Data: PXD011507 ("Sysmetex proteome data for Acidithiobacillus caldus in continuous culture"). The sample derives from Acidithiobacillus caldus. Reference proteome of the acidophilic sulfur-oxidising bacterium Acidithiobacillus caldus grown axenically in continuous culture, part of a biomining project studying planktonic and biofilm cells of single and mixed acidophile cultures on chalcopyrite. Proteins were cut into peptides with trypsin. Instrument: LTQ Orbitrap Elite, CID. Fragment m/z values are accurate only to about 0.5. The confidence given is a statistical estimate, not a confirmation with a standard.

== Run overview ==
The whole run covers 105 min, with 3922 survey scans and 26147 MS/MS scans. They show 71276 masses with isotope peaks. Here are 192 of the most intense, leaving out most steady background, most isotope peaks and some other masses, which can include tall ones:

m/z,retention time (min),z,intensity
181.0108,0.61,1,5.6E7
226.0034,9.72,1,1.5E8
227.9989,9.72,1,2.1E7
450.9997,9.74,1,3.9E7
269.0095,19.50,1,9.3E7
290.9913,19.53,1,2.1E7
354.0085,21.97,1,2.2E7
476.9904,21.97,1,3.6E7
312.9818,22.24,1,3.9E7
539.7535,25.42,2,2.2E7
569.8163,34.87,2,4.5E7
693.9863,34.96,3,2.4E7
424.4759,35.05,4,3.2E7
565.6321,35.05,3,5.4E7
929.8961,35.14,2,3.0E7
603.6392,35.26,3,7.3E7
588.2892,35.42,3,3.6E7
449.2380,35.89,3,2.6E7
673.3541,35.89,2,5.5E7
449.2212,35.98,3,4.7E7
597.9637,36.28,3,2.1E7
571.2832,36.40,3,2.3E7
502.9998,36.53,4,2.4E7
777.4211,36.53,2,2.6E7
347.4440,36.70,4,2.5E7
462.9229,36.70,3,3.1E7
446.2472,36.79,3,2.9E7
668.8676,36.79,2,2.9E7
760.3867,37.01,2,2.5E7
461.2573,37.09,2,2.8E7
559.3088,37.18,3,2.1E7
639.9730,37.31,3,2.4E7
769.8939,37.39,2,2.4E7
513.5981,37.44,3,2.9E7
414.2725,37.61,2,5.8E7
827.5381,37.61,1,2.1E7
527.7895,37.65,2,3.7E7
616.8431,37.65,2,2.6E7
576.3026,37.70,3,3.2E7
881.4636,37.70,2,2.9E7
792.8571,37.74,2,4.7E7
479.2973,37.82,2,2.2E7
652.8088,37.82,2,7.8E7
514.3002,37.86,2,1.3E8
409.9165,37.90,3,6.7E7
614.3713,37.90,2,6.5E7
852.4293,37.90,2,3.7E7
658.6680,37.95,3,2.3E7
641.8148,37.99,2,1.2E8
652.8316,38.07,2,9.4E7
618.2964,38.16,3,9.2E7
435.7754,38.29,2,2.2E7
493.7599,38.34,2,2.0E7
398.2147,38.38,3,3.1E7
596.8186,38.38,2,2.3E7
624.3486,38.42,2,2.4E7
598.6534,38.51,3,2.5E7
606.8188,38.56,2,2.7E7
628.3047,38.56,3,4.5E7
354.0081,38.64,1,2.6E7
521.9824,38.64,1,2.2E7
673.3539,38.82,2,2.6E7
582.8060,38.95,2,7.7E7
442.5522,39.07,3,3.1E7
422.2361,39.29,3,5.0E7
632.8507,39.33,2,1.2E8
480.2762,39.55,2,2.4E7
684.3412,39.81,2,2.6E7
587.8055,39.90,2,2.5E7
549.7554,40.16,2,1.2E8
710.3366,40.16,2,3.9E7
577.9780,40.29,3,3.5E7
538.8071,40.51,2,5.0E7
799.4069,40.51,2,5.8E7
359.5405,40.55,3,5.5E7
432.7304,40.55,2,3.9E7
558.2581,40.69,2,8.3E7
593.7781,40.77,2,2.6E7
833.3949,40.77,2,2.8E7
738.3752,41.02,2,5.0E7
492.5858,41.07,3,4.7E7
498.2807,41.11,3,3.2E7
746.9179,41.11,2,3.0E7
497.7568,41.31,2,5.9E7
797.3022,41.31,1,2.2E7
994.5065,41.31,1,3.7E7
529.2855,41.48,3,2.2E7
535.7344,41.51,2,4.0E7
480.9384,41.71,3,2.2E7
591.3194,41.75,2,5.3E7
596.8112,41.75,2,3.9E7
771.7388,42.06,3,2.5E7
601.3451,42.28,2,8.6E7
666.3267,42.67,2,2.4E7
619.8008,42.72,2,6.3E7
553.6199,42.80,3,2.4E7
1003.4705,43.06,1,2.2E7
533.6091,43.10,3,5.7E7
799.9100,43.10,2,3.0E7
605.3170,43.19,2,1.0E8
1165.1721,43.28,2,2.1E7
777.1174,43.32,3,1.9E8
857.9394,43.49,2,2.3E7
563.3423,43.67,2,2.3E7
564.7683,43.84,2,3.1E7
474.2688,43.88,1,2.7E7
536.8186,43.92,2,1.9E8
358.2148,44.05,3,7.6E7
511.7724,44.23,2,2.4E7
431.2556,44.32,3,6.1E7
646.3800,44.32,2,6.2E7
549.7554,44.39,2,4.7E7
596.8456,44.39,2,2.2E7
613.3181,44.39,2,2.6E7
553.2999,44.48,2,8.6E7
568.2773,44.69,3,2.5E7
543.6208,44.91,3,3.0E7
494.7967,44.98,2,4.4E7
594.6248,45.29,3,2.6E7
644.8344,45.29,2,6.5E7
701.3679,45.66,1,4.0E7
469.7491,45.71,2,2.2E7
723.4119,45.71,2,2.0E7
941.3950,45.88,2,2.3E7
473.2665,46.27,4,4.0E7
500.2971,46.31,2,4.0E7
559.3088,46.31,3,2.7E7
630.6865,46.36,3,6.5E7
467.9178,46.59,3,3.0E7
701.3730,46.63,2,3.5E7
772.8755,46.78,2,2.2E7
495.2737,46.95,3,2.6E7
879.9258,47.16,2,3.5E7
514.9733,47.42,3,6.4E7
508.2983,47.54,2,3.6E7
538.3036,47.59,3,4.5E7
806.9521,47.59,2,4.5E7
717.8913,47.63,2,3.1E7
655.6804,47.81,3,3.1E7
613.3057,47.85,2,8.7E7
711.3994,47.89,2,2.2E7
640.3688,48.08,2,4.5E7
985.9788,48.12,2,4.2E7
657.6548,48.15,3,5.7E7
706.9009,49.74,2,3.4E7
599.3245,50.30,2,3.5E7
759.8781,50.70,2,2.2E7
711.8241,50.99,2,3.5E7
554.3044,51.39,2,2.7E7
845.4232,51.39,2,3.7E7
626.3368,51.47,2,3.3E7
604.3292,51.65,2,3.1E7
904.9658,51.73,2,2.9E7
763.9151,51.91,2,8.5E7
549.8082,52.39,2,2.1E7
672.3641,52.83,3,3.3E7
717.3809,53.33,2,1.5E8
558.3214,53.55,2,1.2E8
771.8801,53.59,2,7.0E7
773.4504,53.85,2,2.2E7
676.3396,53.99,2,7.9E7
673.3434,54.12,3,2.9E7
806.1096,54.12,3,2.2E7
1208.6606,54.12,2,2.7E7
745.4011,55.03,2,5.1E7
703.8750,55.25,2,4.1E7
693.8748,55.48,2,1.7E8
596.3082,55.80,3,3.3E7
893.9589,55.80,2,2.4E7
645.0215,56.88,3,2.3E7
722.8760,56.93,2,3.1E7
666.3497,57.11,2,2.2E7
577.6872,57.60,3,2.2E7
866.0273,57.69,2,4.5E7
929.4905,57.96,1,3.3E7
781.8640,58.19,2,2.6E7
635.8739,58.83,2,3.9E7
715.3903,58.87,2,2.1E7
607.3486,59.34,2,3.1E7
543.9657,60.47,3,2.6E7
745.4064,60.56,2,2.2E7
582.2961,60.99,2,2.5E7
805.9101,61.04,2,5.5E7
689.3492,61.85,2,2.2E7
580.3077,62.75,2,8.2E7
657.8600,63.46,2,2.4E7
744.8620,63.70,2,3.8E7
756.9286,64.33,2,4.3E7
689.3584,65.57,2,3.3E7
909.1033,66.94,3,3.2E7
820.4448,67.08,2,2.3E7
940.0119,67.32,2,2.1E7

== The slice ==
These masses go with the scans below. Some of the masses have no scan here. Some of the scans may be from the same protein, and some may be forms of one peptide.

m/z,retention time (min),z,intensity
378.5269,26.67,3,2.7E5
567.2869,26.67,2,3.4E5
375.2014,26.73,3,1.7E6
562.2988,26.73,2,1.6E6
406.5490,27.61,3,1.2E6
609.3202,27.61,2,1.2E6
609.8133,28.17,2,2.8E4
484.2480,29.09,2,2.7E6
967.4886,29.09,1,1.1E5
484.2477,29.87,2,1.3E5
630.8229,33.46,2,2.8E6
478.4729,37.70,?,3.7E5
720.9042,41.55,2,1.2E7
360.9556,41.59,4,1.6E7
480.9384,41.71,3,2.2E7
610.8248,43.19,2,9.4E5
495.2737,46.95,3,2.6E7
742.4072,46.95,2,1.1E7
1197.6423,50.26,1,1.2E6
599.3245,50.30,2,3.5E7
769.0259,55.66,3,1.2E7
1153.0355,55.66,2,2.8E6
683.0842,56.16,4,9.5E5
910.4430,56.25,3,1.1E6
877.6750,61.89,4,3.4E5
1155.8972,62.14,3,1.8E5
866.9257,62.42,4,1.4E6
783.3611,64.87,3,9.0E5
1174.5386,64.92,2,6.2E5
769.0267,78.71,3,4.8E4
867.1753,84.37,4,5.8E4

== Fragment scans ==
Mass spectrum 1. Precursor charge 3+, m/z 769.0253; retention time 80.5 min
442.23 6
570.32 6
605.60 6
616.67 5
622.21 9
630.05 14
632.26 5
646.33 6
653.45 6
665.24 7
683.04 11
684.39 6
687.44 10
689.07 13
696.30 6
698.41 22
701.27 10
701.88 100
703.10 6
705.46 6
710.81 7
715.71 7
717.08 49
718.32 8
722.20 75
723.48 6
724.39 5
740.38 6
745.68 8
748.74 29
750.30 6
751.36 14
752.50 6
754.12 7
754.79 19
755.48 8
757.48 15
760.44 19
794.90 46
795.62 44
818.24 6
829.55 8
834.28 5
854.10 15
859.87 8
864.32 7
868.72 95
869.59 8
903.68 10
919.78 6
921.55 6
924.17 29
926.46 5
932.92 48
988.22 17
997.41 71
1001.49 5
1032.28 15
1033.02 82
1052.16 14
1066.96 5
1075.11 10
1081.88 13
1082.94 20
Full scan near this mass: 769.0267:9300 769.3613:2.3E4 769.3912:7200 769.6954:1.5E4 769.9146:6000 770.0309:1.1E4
Explained peaks: y8 864.32; y9 1001.49; y11++ 630.05; y12++ 687.44; y15++ 794.90; y16++ 868.72; y17++ 932.92; y17+++ 622.21; y18++ 997.41; y19++ 1032.28; y20++ 1081.88; b5 442.23; b6 570.32; y14-H2O++ or b8-NH3 757.48
First choice: AAVAEQFGSADAWHEDLMSAAK [highly likely, 90%]
Protein: superoxide dismutase (BAE27_00465, A0A1E7YR88)

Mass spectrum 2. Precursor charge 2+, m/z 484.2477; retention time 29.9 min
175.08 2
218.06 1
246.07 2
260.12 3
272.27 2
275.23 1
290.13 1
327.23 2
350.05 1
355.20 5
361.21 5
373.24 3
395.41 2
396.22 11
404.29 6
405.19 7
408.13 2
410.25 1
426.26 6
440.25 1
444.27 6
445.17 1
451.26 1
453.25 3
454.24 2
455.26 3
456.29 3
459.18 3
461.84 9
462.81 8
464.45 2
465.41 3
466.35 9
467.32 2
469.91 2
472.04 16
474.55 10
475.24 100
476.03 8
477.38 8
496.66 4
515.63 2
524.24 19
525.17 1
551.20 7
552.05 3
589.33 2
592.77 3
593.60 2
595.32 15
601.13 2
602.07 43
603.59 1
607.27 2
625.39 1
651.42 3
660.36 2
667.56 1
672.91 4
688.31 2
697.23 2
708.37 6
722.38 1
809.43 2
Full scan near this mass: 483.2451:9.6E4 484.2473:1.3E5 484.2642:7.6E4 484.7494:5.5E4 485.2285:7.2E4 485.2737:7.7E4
Explained peaks: y3 361.21; y4 524.24; y5 595.32; y6 708.37; y7++ 405.19; b3 260.12; b4 373.24; b5 444.27; y7-H2O++ 396.22; b4-H2O 355.20; b5-H2O 426.26; b6-H2O 589.33; parent-H2O++ 475.24; b5 isotope 445.17; y4 isotope 525.17
First choice: TGTLAYADR [almost certain, 99%]
Protein: superoxide dismutase (BAE27_00465, A0A1E7YR88)

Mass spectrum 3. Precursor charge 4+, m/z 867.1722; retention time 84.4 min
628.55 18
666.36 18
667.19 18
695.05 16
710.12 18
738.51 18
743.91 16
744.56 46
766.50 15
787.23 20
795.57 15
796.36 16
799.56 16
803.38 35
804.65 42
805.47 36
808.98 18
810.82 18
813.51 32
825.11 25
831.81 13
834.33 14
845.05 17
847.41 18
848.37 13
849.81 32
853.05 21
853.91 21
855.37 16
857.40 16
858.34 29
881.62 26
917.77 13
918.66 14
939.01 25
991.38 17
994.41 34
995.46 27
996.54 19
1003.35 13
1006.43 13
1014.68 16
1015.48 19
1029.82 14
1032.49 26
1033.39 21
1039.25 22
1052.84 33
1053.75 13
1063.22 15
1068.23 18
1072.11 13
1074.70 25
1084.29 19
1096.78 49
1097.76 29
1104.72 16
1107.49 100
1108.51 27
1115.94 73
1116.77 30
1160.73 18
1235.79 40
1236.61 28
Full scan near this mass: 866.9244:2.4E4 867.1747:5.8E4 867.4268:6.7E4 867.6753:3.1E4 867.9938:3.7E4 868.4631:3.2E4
Explained peaks: y5 666.36; y6 803.38; y16++ 939.01; y20++ 1115.94; y20+++ 744.56; b8 994.41; b9 1107.49; b10 1235.79; b14++ 795.57; b19++ 1039.25; b20++ 1096.78; b21++ 1160.73; b28+++ 1052.84; b7-H2O 847.41; b15++ or y14++ 853.05; y15++ or b16++ 881.62; b9 isotope 1108.51
First choice: SEYTVREELKPSGLDGISDDQIN[Deamidated]DHWGLYK [about even, 50%]; or SEYTVREELKPSGLDGISDDQ[Deamidated]INDHWGLYK [about even, 40%]
The fragments leave the site open.
Protein: superoxide dismutase (BAE27_00465, A0A1E7YR88)

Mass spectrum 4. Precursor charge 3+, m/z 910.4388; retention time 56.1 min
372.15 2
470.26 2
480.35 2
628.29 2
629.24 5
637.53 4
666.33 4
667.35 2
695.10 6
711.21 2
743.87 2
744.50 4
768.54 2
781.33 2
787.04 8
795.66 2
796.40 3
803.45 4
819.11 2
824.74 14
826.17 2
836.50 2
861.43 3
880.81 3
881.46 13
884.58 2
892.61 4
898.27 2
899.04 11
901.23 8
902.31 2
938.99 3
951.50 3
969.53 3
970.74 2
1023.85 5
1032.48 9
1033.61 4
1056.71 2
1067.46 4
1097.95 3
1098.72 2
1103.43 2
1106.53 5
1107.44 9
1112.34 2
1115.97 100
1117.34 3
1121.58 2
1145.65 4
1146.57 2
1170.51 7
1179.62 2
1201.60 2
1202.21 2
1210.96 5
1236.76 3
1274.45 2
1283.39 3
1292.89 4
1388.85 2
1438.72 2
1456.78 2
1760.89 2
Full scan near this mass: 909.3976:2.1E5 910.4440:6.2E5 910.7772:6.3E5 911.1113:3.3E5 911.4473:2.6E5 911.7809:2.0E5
Explained peaks: y4 480.35; y6 803.45; y8 1032.48; y9 1145.65; y10++ 637.53; y11++ 695.10; y15 1760.89; y15++ 880.81; y20++ 1115.97; y21++ 1179.62; y22+++ 824.74; b9 969.53; b14 1456.78; y20-H2O++ 1106.53; y20-NH3++ 1107.44; b9-H2O 951.50; b11-H2O 1121.58; b14-H2O 1438.72; y8 isotope 1033.61; y9 isotope 1146.57
First choice: EELKPSGLDGISDDQINDHWGLYK [highly likely, 90%]
Protein: superoxide dismutase (BAE27_00465, A0A1E7YR88)

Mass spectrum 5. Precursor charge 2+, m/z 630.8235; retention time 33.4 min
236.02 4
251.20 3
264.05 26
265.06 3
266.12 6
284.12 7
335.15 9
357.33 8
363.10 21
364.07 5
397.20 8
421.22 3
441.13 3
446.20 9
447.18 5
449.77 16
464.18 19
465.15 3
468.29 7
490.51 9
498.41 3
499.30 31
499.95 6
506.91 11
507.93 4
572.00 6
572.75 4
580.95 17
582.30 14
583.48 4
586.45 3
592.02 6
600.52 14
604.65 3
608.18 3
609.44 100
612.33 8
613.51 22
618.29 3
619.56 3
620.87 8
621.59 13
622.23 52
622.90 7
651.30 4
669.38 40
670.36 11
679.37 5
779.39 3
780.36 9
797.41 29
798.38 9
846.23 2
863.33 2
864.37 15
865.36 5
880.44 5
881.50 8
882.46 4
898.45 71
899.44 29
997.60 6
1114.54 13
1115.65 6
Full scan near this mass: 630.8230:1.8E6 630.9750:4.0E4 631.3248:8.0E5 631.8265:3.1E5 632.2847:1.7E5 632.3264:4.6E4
Explained peaks: y2 284.12; y3 397.20; y4 468.29; y5 582.30; y6 669.38; y7 797.41; y8 898.45; y8++ 449.77; y9 997.60; y9++ 499.30; y10++ 580.95; b2 264.05; b3 363.10; b4 464.18; b6 679.37; b8 864.37; b10 1114.54; y2-H2O 266.12; y7-H2O 779.39; y7-NH3 780.36; y8-H2O 880.44; y8-NH3 881.50; b4-H2O 446.20; a2 236.02; a3 335.15; parent-H2O++ 622.23; b3 isotope 364.07; b4 isotope 465.15; y5 isotope 583.48; y6 isotope 670.36; y7 isotope 798.38; b8 isotope 865.36; y8-NH3 isotope 882.46; y8 isotope 899.44; b10 isotope 1115.65
First choice: [Carbamyl]-GYVTQSNALHK [highly likely, 90%]
Protein: superoxide dismutase (BAE27_00465, A0A1E7YR88)

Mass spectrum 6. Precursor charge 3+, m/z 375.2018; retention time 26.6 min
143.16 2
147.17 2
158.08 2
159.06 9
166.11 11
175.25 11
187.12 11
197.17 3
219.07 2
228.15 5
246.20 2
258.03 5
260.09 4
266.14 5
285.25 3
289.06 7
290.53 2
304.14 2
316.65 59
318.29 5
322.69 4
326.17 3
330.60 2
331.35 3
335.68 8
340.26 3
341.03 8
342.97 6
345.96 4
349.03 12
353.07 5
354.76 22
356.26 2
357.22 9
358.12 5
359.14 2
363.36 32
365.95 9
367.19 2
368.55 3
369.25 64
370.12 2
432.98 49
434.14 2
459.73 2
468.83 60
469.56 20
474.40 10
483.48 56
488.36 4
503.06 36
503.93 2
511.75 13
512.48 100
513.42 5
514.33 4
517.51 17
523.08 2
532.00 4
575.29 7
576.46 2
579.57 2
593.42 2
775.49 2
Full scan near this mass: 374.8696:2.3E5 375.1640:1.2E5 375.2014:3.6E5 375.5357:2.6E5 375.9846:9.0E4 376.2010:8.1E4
Compared with scan 2, this peptide measures about 156.10 Da heavier. The peaks in common include scan 2's b3. Moved by the same mass, divided by the ion's charge: scan 2's y3 to 517.51 (y4 here), y7++ to 483.48 (y8++ here).
Explained peaks: y1 175.25; y2 331.35; y2++ 166.11; y4 517.51; y7++ 432.98; y8++ 483.48; y9++ 511.75; b2 159.06; b3 260.09; b4++ 187.12; y8-H2O++ 474.40; y9-H2O++ 503.06; parent-H2O+++ 369.25
First choice: TGTLAYADRR [highly likely, 90%]
Protein: superoxide dismutase (BAE27_00465, A0A1E7YR88)

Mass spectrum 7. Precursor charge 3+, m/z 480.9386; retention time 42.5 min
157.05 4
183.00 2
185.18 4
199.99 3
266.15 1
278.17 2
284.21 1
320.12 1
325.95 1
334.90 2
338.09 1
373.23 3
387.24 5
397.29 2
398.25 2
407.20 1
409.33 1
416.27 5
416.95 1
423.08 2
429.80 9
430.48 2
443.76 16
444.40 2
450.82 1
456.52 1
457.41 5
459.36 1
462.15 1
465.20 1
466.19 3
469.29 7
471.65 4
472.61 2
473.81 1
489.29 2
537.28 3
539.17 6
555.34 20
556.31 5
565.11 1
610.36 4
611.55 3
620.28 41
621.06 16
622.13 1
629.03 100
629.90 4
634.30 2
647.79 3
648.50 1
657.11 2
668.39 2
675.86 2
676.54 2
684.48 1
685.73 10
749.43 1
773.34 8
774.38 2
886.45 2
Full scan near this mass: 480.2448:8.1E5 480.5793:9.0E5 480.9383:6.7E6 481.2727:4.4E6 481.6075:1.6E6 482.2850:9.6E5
Explained peaks: y5 555.34; y7++ 416.27; y11++ 629.03; y12++ 685.73; b2 185.18; b6 610.36; b7 773.34; b7++ 387.24; b8 886.45; b8++ 443.76; b12++ 647.79; y5-H2O 537.28; y11-H2O++ or y11-NH3++ 620.28; y5 isotope 556.31; b7 isotope 774.38
First choice: ALGRPDYLASLHK [almost certain, 99%]
Protein: superoxide dismutase (BAE27_00465, A0A1E7YR88)

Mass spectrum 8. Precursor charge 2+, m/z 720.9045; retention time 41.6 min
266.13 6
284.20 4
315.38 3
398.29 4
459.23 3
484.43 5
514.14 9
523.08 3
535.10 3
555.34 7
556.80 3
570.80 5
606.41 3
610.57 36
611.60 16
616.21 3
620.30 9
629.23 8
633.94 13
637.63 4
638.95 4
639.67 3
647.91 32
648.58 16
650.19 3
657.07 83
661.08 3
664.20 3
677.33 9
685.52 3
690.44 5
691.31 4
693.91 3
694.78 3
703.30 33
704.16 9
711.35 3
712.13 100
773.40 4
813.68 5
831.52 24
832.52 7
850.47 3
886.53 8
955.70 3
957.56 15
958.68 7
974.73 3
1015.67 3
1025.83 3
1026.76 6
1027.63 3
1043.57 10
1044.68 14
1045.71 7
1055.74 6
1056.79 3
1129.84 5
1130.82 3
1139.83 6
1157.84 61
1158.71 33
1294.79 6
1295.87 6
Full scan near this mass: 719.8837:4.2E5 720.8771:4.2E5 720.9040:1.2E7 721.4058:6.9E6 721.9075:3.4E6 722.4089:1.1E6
Same neutral mass as scan 7, in a different charge state. Recurring here: that scan's b6, b7, b8, b12++, y5 and y12++.
Explained peaks: y2 284.20; y4 484.43; y5 555.34; y7 831.52; y9 1043.57; y12++ 685.52; b4 398.29; b6 610.57; b7 773.40; b8 886.53; b9 957.56; b10 1044.68; b11 1157.84; b12 1294.79; b12++ 647.91; y2-H2O 266.13; parent-H2O++ 712.13; b6 isotope 611.60; y7 isotope 832.52; b9 isotope 958.68; b10 isotope 1045.71; b11 isotope 1158.71; b12 isotope 1295.87
First choice: ALGRPDYLASLHK [almost certain, 99%]
Protein: superoxide dismutase (BAE27_00465, A0A1E7YR88)

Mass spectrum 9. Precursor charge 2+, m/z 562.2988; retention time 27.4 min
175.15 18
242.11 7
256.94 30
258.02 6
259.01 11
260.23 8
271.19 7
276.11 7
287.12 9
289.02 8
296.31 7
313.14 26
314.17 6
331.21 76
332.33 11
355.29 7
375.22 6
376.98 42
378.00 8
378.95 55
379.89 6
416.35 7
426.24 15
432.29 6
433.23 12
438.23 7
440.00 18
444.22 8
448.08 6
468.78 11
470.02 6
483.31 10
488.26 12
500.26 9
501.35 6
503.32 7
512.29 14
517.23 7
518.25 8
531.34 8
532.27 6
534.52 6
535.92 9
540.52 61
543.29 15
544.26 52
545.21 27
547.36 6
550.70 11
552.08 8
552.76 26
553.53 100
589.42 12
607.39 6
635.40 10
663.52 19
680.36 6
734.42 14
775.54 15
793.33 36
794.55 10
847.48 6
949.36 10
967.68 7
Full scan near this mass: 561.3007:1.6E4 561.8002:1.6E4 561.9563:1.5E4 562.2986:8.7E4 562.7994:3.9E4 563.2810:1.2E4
The same neutral mass as scan 6, at another charge. The peaks in common include scan 6's y1, y2, y4 and y8++.
Explained peaks: y1 175.15; y2 331.21; y4 517.23; y5 680.36; y8++ 483.31; b5 444.22; b6 607.39; b8 793.33; b9 949.36; y2-H2O 313.14; y4-NH3 500.26; y6-NH3 734.42; y7-NH3 847.48; b3-H2O 242.11; b4-H2O 355.29; b5-H2O 426.24; b6-H2O 589.42; parent-H2O++ 553.53
First choice: TGTLAYADRR [highly likely, 90%]
Protein: superoxide dismutase (BAE27_00465, A0A1E7YR88)

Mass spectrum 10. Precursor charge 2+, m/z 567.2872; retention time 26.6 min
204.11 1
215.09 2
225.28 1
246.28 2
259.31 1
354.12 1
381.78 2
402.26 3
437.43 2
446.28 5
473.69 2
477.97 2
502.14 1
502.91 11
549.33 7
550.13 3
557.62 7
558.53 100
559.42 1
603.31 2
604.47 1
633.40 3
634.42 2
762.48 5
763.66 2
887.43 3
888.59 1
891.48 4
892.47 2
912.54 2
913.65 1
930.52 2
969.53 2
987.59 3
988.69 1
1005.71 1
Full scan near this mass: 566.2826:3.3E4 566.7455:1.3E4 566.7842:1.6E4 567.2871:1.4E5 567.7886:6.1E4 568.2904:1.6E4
Explained peaks: y6 633.40; y7 762.48; y7++ 381.78; y8 891.48; y8++ 446.28; y9++ 502.91; b8 930.52; b9-H2O 969.53; parent-H2O++ 558.53; y6 isotope 634.42; y7 isotope 763.66; y8 isotope 892.47
First choice: ELEEMRAAGK [almost certain, 99%]
Protein: superoxide dismutase (BAE27_00465, A0A1E7YR88)

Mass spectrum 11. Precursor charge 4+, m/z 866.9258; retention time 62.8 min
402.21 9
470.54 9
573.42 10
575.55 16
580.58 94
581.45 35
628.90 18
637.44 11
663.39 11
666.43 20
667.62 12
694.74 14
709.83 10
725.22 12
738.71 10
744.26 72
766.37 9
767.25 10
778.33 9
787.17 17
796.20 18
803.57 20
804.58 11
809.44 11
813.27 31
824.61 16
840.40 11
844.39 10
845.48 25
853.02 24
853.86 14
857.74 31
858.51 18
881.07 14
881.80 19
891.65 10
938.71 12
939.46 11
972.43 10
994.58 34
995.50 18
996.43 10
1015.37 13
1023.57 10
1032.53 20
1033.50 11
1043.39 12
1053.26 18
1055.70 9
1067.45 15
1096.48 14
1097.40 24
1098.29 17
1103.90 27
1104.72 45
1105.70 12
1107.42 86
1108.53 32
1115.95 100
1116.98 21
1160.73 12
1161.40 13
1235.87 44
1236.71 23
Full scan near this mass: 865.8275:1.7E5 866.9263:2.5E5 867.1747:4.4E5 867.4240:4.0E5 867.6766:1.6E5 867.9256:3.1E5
Relative to scan 4, this peptide measures about 735.38 Da heavier. Recurring here: that scan's y6, y8, y15++ and y20++.
Explained peaks: y5 666.43; y6 803.57; y8 1032.53; y15++ 881.07; y19++ 1067.45; y20++ 1115.95; y20+++ 744.26; b5 580.58; b8 994.58; b10 1235.87; b16++ 881.80; b21++ 1160.73; b5 isotope 581.45; y6 isotope 804.58; b8 isotope 995.50; y8 isotope 1033.50; b10 isotope 1236.71
First choice: SEYTVREELKPSGLDGISDDQINDHWGLYK [almost certain, 99%]
Protein: superoxide dismutase (BAE27_00465, A0A1E7YR88)

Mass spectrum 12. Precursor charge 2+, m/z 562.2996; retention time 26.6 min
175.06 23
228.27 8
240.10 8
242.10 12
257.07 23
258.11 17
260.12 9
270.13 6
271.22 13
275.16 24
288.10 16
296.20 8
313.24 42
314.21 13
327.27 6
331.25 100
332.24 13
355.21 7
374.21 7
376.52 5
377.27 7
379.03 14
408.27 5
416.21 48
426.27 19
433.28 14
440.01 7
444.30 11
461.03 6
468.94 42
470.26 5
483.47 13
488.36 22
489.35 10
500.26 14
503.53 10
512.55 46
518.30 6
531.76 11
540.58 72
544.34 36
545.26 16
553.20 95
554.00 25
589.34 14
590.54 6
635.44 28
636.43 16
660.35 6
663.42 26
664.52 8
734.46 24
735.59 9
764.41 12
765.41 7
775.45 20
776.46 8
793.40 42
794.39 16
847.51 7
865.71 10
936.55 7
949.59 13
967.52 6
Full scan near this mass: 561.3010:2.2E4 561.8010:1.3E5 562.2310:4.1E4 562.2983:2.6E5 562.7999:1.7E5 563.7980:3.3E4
Same neutral mass as scan 6, at another charge and at about the same time. The peaks in common include scan 6's b3, y1, y2 and y8++.
Explained peaks: y1 175.06; y2 331.25; y8++ 483.47; b3 260.12; b5 444.30; b8 793.40; b9 949.59; y2-H2O 313.24; y4-NH3 500.26; y5-NH3 663.42; y6-NH3 734.46; y7-NH3 847.51; b3-H2O 242.10; b4-H2O 355.21; b5-H2O 426.27; b6-H2O 589.34; b7-H2O 660.35; b8-H2O 775.45; parent-H2O++ 553.20; y5-NH3 isotope 664.52; y6-NH3 isotope 735.59; b8-H2O isotope 776.46; b8 isotope 794.39
First choice: TGTLAYADRR [highly likely, 95%]
Protein: superoxide dismutase (BAE27_00465, A0A1E7YR88)

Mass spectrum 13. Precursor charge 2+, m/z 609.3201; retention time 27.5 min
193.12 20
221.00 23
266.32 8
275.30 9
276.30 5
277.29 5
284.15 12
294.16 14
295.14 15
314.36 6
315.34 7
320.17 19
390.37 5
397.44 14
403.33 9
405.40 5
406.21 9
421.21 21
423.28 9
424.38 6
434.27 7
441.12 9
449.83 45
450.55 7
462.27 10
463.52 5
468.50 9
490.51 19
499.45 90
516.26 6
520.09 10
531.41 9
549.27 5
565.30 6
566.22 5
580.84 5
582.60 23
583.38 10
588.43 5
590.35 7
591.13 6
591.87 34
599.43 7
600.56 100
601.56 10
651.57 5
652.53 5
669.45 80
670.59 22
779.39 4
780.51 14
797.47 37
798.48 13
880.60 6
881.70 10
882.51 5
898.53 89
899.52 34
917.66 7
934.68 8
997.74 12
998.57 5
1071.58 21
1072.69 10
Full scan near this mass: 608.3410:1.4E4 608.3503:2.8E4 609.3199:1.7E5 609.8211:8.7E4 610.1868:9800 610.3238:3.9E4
Relative to scan 5, this peptide measures about 43.01 Da lighter. Shared peaks include scan 5's y3, y6, y7, y8, y8++, y9, y9++ and y10++. Shifted by that mass: that scan's b2 to 221.00, b3 to 320.17, b4 to 421.21, b10 to 1071.58.
Explained peaks: y2 284.15; y3 397.44; y6 669.45; y7 797.47; y8 898.53; y8++ 449.83; y9 997.74; y9++ 499.45; y10++ 580.84; b2 221.00; b3 320.17; b4 421.21; b5 549.27; b10 1071.58; y5-NH3 565.30; y7-H2O 779.39; y7-NH3 780.51; y8-H2O 880.60; y9-H2O++ 490.51; b4-H2O 403.33; a2 193.12; parent-H2O++ 600.56; y6 isotope 670.59; y7 isotope 798.48; y8 isotope 899.52; y9 isotope 998.57; b10 isotope 1072.69
First choice: GYVTQSNALHK [almost certain, 99%]
Protein: superoxide dismutase (BAE27_00465, A0A1E7YR88)

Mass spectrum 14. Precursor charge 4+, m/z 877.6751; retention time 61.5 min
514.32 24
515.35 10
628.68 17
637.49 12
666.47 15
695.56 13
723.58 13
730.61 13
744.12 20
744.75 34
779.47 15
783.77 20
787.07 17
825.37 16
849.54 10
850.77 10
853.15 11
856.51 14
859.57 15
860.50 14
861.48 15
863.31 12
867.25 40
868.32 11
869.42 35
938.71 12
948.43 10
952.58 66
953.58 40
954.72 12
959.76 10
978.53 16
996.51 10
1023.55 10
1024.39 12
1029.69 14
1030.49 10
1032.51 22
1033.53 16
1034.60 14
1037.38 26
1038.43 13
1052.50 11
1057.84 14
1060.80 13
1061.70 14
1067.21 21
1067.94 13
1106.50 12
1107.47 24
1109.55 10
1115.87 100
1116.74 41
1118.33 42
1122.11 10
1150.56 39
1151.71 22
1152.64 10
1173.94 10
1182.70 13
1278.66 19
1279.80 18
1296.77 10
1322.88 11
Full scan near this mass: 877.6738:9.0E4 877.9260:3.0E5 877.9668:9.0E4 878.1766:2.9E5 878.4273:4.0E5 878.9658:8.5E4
Explained peaks: y5 666.47; y8 1032.51; y10++ 637.49; y16++ 938.71; y19++ 1067.21; y20++ 1115.87; b6 779.47; b8 1037.38; b9 1150.56; b10 1278.66; b17++ 959.76; b19++ 1060.80; b20++ 1118.33; y8 isotope 1033.53; b8 isotope 1038.43; b9 isotope 1151.71; b10 isotope 1279.80
First choice: [Carbamyl]-SEYTVREELKPSGLDGISDDQINDHWGLYK [less likely, 30%]; or something unlisted [more likely than not, 70%]
Protein: superoxide dismutase (BAE27_00465, A0A1E7YR88), if the peptide is right

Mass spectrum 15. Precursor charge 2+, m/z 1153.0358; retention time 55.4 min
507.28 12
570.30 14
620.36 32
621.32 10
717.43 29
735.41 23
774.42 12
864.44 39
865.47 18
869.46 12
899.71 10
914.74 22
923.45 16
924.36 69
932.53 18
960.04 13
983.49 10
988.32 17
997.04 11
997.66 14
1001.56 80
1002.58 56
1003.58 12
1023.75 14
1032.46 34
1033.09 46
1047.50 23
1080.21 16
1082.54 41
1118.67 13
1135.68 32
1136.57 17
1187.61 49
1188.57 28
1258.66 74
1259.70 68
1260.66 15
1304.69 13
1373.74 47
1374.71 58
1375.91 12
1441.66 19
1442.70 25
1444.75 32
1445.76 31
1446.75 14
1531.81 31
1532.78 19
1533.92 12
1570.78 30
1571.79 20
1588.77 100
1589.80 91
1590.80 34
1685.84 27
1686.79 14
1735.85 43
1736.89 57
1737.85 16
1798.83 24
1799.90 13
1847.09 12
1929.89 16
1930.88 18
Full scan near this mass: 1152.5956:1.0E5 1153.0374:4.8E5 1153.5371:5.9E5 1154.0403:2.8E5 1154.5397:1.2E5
The same neutral mass as scan 1, at another charge, but 25 min earlier. The peaks in common include that scan's b6, y8, y9, y18++ and y19++.
Explained peaks: y5 507.28; y6 620.36; y7 735.41; y8 864.44; y9 1001.56; y10 1187.61; y11 1258.66; y12 1373.74; y13 1444.75; y14 1531.81; y15 1588.77; y16 1735.85; y18++ 997.04; y19++ 1032.46; b6 570.30; b7 717.43; b8 774.42; b10 932.53; b11 1047.50; b12 1118.67; b13 1304.69; b14 1441.66; b15 1570.78; b16 1685.84; b17 1798.83; b18 1929.89; b21++ 1080.21; y9-H2O 983.49; y17-H2O++ 923.45; y19-H2O++ 1023.75; y6 isotope 621.32; y8 isotope 865.47; y9 isotope 1002.58; y10 isotope 1188.57; y11 isotope 1259.70; y13 isotope 1445.76; y14 isotope 1532.78; y15 isotope 1589.80; b16 isotope 1686.79; y16 isotope 1736.89; b17 isotope 1799.90; b18 isotope 1930.88
First choice: AAVAEQFGSADAWHEDLMSAAK [almost certain, 99%]
Protein: superoxide dismutase (BAE27_00465, A0A1E7YR88)

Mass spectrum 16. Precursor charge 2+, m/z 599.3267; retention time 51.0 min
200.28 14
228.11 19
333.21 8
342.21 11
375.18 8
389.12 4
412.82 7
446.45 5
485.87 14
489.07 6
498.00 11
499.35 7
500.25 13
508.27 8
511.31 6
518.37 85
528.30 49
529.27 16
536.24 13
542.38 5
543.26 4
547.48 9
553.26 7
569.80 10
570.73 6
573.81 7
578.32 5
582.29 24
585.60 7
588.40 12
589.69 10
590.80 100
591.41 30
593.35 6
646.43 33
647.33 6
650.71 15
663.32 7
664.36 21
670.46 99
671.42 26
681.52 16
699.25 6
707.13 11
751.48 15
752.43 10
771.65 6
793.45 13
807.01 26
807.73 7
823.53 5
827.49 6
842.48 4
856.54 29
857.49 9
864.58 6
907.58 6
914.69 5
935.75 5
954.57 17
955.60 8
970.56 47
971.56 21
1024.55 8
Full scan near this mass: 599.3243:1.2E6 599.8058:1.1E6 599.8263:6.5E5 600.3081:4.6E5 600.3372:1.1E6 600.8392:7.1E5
Explained peaks: y3 375.18; y6 670.46; y7 856.54; y8 970.56; y8++ 485.87; y9++ 542.38; b2 228.11; b3 342.21; b4 528.30; b7 823.53; b4-NH3 511.31; a2 200.28; a4 500.25; b4 isotope 529.27; y6 isotope 671.42; y7 isotope 857.49; y8 isotope 971.56
First choice: NINWPVVEAR [almost certain, 99%]
Protein: superoxide dismutase (BAE27_00465, A0A1E7YR88)

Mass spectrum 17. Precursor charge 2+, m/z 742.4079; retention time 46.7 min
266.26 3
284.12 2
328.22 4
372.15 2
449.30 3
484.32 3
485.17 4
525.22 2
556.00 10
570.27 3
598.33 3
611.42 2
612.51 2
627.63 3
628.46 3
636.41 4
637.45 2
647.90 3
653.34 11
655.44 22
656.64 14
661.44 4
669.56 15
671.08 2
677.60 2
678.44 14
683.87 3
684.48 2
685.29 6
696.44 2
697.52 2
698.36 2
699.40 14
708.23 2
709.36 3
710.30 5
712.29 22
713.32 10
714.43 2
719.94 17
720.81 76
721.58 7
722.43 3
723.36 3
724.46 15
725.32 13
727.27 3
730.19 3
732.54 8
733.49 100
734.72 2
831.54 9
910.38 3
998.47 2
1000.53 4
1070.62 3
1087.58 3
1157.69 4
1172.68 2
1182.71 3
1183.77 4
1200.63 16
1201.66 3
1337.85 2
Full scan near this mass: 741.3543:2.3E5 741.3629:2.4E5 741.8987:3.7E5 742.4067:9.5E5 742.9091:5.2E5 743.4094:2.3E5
Relative to scan 8, the neutral mass is about 43.01 Da heavier. Recurring here: scan 8's y2, y4 and y7. Moved by the same mass, divided by the ion's charge: scan 8's b6 to 653.34, b9 to 1000.53, b10 to 1087.58, b11 to 1200.63, b12++ to 669.56.
Explained peaks: y2 284.12; y4 484.32; y7 831.54; b6 653.34; b9 1000.53; b10 1087.58; b11 1200.63; b12++ 669.56; y2-H2O 266.26; b6-NH3 636.41; b10-NH3 1070.62; parent-H2O++ 733.49; b11 isotope 1201.66
First choice: [Carbamyl]-ALGRPDYLASLHK [highly likely, 85%]; or something unlisted [less likely, 15%]
Protein: superoxide dismutase (BAE27_00465, A0A1E7YR88)

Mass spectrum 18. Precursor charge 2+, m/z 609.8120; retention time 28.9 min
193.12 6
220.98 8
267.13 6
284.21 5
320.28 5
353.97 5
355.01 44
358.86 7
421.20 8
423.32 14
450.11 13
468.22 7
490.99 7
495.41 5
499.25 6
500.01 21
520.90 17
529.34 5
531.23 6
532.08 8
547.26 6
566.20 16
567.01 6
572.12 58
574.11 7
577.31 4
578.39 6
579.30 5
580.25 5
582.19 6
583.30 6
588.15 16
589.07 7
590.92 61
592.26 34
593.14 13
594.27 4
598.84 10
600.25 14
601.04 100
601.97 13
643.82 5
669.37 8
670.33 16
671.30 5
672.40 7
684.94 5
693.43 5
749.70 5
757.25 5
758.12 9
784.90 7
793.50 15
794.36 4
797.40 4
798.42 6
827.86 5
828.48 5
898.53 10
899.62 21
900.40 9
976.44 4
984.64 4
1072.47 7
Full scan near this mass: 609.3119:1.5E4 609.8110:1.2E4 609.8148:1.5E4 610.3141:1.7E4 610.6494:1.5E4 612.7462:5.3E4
Against scan 13, this peptide measures about 0.98 Da heavier. Recurring here: that scan's b2, b3, b4 and y2.
Explained peaks: y2 284.21; y4 468.22; y6 670.33; y7 798.42; y8 899.62; y9++ 500.01; b2 220.98; b3 320.28; b4 421.20; b10 1072.47; y2-NH3 267.13; y5-NH3 566.20; b5-H2O 531.23; b5-NH3 532.08; a2 193.12; y8++ or y4-H2O 450.11; parent-H2O++ 601.04; y5-NH3 isotope 567.01; y6 isotope 671.30
First choice: GYVTQSN[Deamidated]ALHK [highly likely, 95%]
Protein: superoxide dismutase (BAE27_00465, A0A1E7YR88)

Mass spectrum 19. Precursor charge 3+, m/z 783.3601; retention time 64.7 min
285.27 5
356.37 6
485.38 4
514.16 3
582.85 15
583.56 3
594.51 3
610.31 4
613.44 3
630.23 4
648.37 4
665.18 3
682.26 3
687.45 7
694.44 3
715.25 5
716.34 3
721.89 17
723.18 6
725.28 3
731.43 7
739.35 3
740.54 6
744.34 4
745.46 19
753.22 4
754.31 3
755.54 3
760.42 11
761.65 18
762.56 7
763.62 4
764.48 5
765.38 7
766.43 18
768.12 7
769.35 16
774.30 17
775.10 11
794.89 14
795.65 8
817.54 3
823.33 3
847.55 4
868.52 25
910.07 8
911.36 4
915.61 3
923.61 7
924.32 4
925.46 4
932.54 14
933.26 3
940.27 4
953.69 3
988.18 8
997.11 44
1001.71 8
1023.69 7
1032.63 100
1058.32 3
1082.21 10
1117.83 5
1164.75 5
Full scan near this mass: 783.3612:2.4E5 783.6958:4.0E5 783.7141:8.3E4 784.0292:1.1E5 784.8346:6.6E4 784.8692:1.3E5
Relative to scan 15, the neutral mass is about 43.00 Da heavier. Shared peaks include that scan's y9, y18++ and y19++. Shifted by that mass: that scan's b6 to 613.44, b7 to 760.42, b8 to 817.54.
Explained peaks: y9 1001.71; y12++ 687.45; y14++ 766.43; y15++ 794.89; y16++ 868.52; y17++ 932.54; y18++ 997.11; y19++ 1032.63; y20++ 1082.21; y20+++ 721.89; y21+++ 745.46; b3 285.27; b4 356.37; b5 485.38; b6 613.44; b7 760.42; b8 817.54
First choice: [Carbamyl]-AAVAEQFGSADAWHEDLMSAAK [highly likely, 85%]; or something unlisted [less likely, 15%]
Protein: superoxide dismutase (BAE27_00465, A0A1E7YR88)

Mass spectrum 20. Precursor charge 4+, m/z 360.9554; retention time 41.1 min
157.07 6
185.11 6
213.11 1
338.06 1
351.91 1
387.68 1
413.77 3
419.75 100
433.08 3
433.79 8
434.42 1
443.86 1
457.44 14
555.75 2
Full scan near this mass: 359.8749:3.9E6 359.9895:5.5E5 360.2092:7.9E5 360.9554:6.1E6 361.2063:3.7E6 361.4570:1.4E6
Explained peaks: y11+++ 419.75; y12+++ 457.44; b2 185.11; a2 157.07
First choice: ALGRPDYLASLHK [highly likely, 90%]
Protein: superoxide dismutase (BAE27_00465, A0A1E7YR88)

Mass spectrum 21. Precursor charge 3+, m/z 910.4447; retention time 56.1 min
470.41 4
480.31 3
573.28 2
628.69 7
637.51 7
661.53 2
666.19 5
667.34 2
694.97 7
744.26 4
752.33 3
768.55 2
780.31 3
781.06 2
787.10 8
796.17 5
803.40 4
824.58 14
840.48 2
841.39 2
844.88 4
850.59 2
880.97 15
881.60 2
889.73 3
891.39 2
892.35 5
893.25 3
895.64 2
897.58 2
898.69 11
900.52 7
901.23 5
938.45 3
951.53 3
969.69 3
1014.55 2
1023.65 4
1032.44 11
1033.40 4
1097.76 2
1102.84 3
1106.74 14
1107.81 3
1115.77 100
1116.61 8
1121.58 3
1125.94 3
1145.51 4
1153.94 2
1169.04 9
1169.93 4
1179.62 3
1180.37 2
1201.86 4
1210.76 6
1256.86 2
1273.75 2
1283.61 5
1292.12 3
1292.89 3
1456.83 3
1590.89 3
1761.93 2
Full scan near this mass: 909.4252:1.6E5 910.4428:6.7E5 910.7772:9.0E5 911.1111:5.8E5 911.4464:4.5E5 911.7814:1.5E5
The same precursor as scan 4 and at about the same time. Shared peaks include that scan's y6, y8, y9, y11++, y15++, y20++, y21++ and y22+++.
Explained peaks: y4 480.31; y6 803.40; y8 1032.44; y9 1145.51; y9++ 573.28; y10 1273.75; y11++ 694.97; y12++ 752.33; y15++ 880.97; y16++ 938.45; y20++ 1115.77; y21++ 1179.62; y22+++ 824.58; b14 1456.83; b22++ 1210.76; y20-H2O++ 1106.74; b9-H2O 951.53; b11-H2O 1121.58; y13-H2O++ or y21+++ 787.10; y8 isotope 1033.40
First choice: EELKPSGLDGISDDQINDHWGLYK [almost certain, 99%]
Protein: superoxide dismutase (BAE27_00465, A0A1E7YR88)

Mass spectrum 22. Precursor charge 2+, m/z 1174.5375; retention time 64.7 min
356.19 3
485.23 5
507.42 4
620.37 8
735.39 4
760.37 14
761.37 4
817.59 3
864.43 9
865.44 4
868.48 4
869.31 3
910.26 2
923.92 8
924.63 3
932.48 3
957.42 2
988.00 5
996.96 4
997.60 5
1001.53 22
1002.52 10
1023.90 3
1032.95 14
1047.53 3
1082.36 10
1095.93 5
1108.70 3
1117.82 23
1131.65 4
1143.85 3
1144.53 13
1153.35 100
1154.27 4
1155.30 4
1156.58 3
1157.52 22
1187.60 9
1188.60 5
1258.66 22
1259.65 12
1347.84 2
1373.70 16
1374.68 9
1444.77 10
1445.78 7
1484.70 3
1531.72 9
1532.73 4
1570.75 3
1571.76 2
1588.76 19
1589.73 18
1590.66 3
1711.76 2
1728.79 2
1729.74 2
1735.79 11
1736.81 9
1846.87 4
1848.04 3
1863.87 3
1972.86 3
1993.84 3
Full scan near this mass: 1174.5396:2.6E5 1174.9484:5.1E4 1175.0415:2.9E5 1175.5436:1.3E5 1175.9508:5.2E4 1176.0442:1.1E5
The same neutral mass as scan 19, at another charge and at about the same time. The peaks in common include scan 19's b7, b8, y9, y16++, y17++, y18++, y19++ and y20++.
Explained peaks: y5 507.42; y6 620.37; y7 735.39; y8 864.43; y9 1001.53; y10 1187.60; y11 1258.66; y12 1373.70; y13 1444.77; y14 1531.72; y15 1588.76; y16 1735.79; y16++ 868.48; y17 1863.87; y17++ 932.48; y18++ 996.96; y19++ 1032.95; y20++ 1082.36; y21++ 1117.82; b4 356.19; b5 485.23; b7 760.37; b8 817.59; b14 1484.70; b16 1728.79; b18 1972.86; y15-H2O 1570.75; y17-NH3 1846.87; y18-H2O++ 988.00; b10-H2O 957.42; b12-NH3 1144.53; b16-NH3 1711.76; b7 isotope 761.37; y8 isotope 865.44; y9 isotope 1002.52; y10 isotope 1188.60; y11 isotope 1259.65; y12 isotope 1374.68; y13 isotope 1445.78; y14 isotope 1532.73; y15 isotope 1589.73; b16 isotope 1729.74; y16 isotope 1736.81; y17-NH3 isotope 1848.04
First choice: [Carbamyl]-AAVAEQFGSADAWHEDLMSAAK [highly likely, 85%]; or something unlisted [less likely, 15%]
Protein: superoxide dismutase (BAE27_00465, A0A1E7YR88)

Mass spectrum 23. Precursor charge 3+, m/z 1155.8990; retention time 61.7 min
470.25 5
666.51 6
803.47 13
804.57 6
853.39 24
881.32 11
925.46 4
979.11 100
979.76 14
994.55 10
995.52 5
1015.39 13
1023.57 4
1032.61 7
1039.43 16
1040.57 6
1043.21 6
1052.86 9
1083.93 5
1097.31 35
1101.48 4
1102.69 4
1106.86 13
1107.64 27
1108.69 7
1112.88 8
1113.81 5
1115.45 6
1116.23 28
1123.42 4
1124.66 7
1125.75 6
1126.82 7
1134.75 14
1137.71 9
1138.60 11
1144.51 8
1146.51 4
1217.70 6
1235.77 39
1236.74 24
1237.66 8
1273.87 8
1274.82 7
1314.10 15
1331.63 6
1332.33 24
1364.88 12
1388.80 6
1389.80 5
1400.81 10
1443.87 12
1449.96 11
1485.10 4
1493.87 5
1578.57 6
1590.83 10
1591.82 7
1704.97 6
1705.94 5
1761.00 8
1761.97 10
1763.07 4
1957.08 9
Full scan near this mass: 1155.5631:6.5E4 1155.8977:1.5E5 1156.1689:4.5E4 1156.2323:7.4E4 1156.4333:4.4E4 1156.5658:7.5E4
Explained peaks: y5 666.51; y6 803.47; y8 1032.61; y10 1273.87; y11 1388.80; y13 1590.83; y15 1761.00; y18++ 1023.57; y28+++ 1083.93; y29+++ 1126.82; b8 994.55; b9 1107.64; b10 1235.77; b15 1704.97; b15++ 853.39; b16 1761.97; b19++ 1039.43; b24++ 1331.63; b28++ 1578.57; b28+++ 1052.86; y15++ or b16++ 881.32; y6 isotope 804.57; b8 isotope 995.52; b9 isotope 1108.69; b10 isotope 1236.74; y10 isotope 1274.82; y11 isotope 1389.80; y13 isotope 1591.82; b15 isotope 1705.94; b16 isotope 1763.07
First choice: SEYTVREELKPSGLDGISDDQINDHWGLYK isolated at M+1 [less likely, 25%]; or something unlisted [more likely than not, 75%]
Protein: superoxide dismutase (BAE27_00465, A0A1E7YR88), if the peptide is right

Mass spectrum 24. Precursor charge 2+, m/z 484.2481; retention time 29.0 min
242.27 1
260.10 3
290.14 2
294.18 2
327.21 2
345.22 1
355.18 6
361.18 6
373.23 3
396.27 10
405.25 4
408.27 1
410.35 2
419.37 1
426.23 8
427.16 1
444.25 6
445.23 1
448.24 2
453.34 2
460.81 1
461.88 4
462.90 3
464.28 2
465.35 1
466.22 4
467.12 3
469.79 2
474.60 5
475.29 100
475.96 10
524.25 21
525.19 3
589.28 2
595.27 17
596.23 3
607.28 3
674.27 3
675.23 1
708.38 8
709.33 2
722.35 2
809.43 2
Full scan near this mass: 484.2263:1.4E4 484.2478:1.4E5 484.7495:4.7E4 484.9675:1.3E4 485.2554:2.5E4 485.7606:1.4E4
Same precursor as scan 2. The peaks in common include scan 2's b3, b4, b5, y3, y4, y5, y6 and y7++.
Explained peaks: y2 290.14; y3 361.18; y4 524.25; y5 595.27; y6 708.38; y7 809.43; y7++ 405.25; b3 260.10; b4 373.23; b5 444.25; b6 607.28; y7-H2O++ 396.27; b4-H2O 355.18; b5-H2O 426.23; b6-H2O 589.28; parent-H2O++ 475.29; parent-NH3++ 475.96; b5-H2O isotope 427.16; b5 isotope 445.23; y4 isotope 525.19; y5 isotope 596.23; y6 isotope 709.33
First choice: TGTLAYADR [almost certain, 99%]
Protein: superoxide dismutase (BAE27_00465, A0A1E7YR88)

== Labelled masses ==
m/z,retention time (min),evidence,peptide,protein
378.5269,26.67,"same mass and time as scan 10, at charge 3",ELEEMRAAGK,superoxide dismutase (A0A1E7YR88)
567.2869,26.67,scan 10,ELEEMRAAGK,superoxide dismutase (A0A1E7YR88)
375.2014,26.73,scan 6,TGTLAYADRR,superoxide dismutase (A0A1E7YR88)
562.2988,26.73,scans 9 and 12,TGTLAYADRR,superoxide dismutase (A0A1E7YR88)
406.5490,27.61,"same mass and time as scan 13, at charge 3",GYVTQSNALHK,superoxide dismutase (A0A1E7YR88)
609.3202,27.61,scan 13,GYVTQSNALHK,superoxide dismutase (A0A1E7YR88)
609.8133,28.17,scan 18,GYVTQSN[Deamidated]ALHK,superoxide dismutase (A0A1E7YR88)
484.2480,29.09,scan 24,TGTLAYADR,superoxide dismutase (A0A1E7YR88)
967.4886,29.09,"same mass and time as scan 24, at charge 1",TGTLAYADR,superoxide dismutase (A0A1E7YR88)
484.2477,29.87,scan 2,TGTLAYADR,superoxide dismutase (A0A1E7YR88)
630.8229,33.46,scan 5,[Carbamyl]-GYVTQSNALHK,superoxide dismutase (A0A1E7YR88)
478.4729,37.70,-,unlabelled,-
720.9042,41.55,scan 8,ALGRPDYLASLHK,superoxide dismutase (A0A1E7YR88)
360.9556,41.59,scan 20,ALGRPDYLASLHK,superoxide dismutase (A0A1E7YR88)
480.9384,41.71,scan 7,ALGRPDYLASLHK,superoxide dismutase (A0A1E7YR88)
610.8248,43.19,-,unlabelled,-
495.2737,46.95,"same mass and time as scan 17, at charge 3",[Carbamyl]-ALGRPDYLASLHK,superoxide dismutase (A0A1E7YR88)
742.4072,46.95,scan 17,[Carbamyl]-ALGRPDYLASLHK,superoxide dismutase (A0A1E7YR88)
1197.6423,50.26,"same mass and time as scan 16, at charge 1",NINWPVVEAR,superoxide dismutase (A0A1E7YR88)
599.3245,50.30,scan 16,NINWPVVEAR,superoxide dismutase (A0A1E7YR88)
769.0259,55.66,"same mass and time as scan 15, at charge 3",AAVAEQFGSADAWHEDLMSAAK,superoxide dismutase (A0A1E7YR88)
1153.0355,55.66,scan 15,AAVAEQFGSADAWHEDLMSAAK,superoxide dismutase (A0A1E7YR88)
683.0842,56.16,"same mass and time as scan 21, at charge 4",EELKPSGLDGISDDQINDHWGLYK,superoxide dismutase (A0A1E7YR88)
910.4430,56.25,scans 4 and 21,EELKPSGLDGISDDQINDHWGLYK,superoxide dismutase (A0A1E7YR88)
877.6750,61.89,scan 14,[Carbamyl]-SEYTVREELKPSGLDGISDDQINDHWGLYK (only a guess),"superoxide dismutase (A0A1E7YR88), if the peptide is right"
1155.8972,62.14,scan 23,SEYTVREELKPSGLDGISDDQINDHWGLYK isolated at M+1 (only a guess),"superoxide dismutase (A0A1E7YR88), if the peptide is right"
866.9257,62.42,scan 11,SEYTVREELKPSGLDGISDDQINDHWGLYK,superoxide dismutase (A0A1E7YR88)
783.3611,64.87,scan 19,[Carbamyl]-AAVAEQFGSADAWHEDLMSAAK,superoxide dismutase (A0A1E7YR88)
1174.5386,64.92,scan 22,[Carbamyl]-AAVAEQFGSADAWHEDLMSAAK,superoxide dismutase (A0A1E7YR88)
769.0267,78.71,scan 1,AAVAEQFGSADAWHEDLMSAAK,superoxide dismutase (A0A1E7YR88)
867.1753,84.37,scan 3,SEYTVREELKPSGLDGISDDQIN[Deamidated]DHWGLYK (site uncertain),superoxide dismutase (A0A1E7YR88)

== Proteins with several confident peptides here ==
- Scans 1, 2, 3, 4, 5, 6, 7, 8, 9, 10, 11, 12, 13, 15, 16, 17, 18, 19, 20, 21, 22 and 24: 9 peptides of superoxide dismutase (BAE27_00465, A0A1E7YR88). These scans cover residues 2-62, 96-117 and 170-192 of its 205 residues. Scans 14 and 23 may belong here too.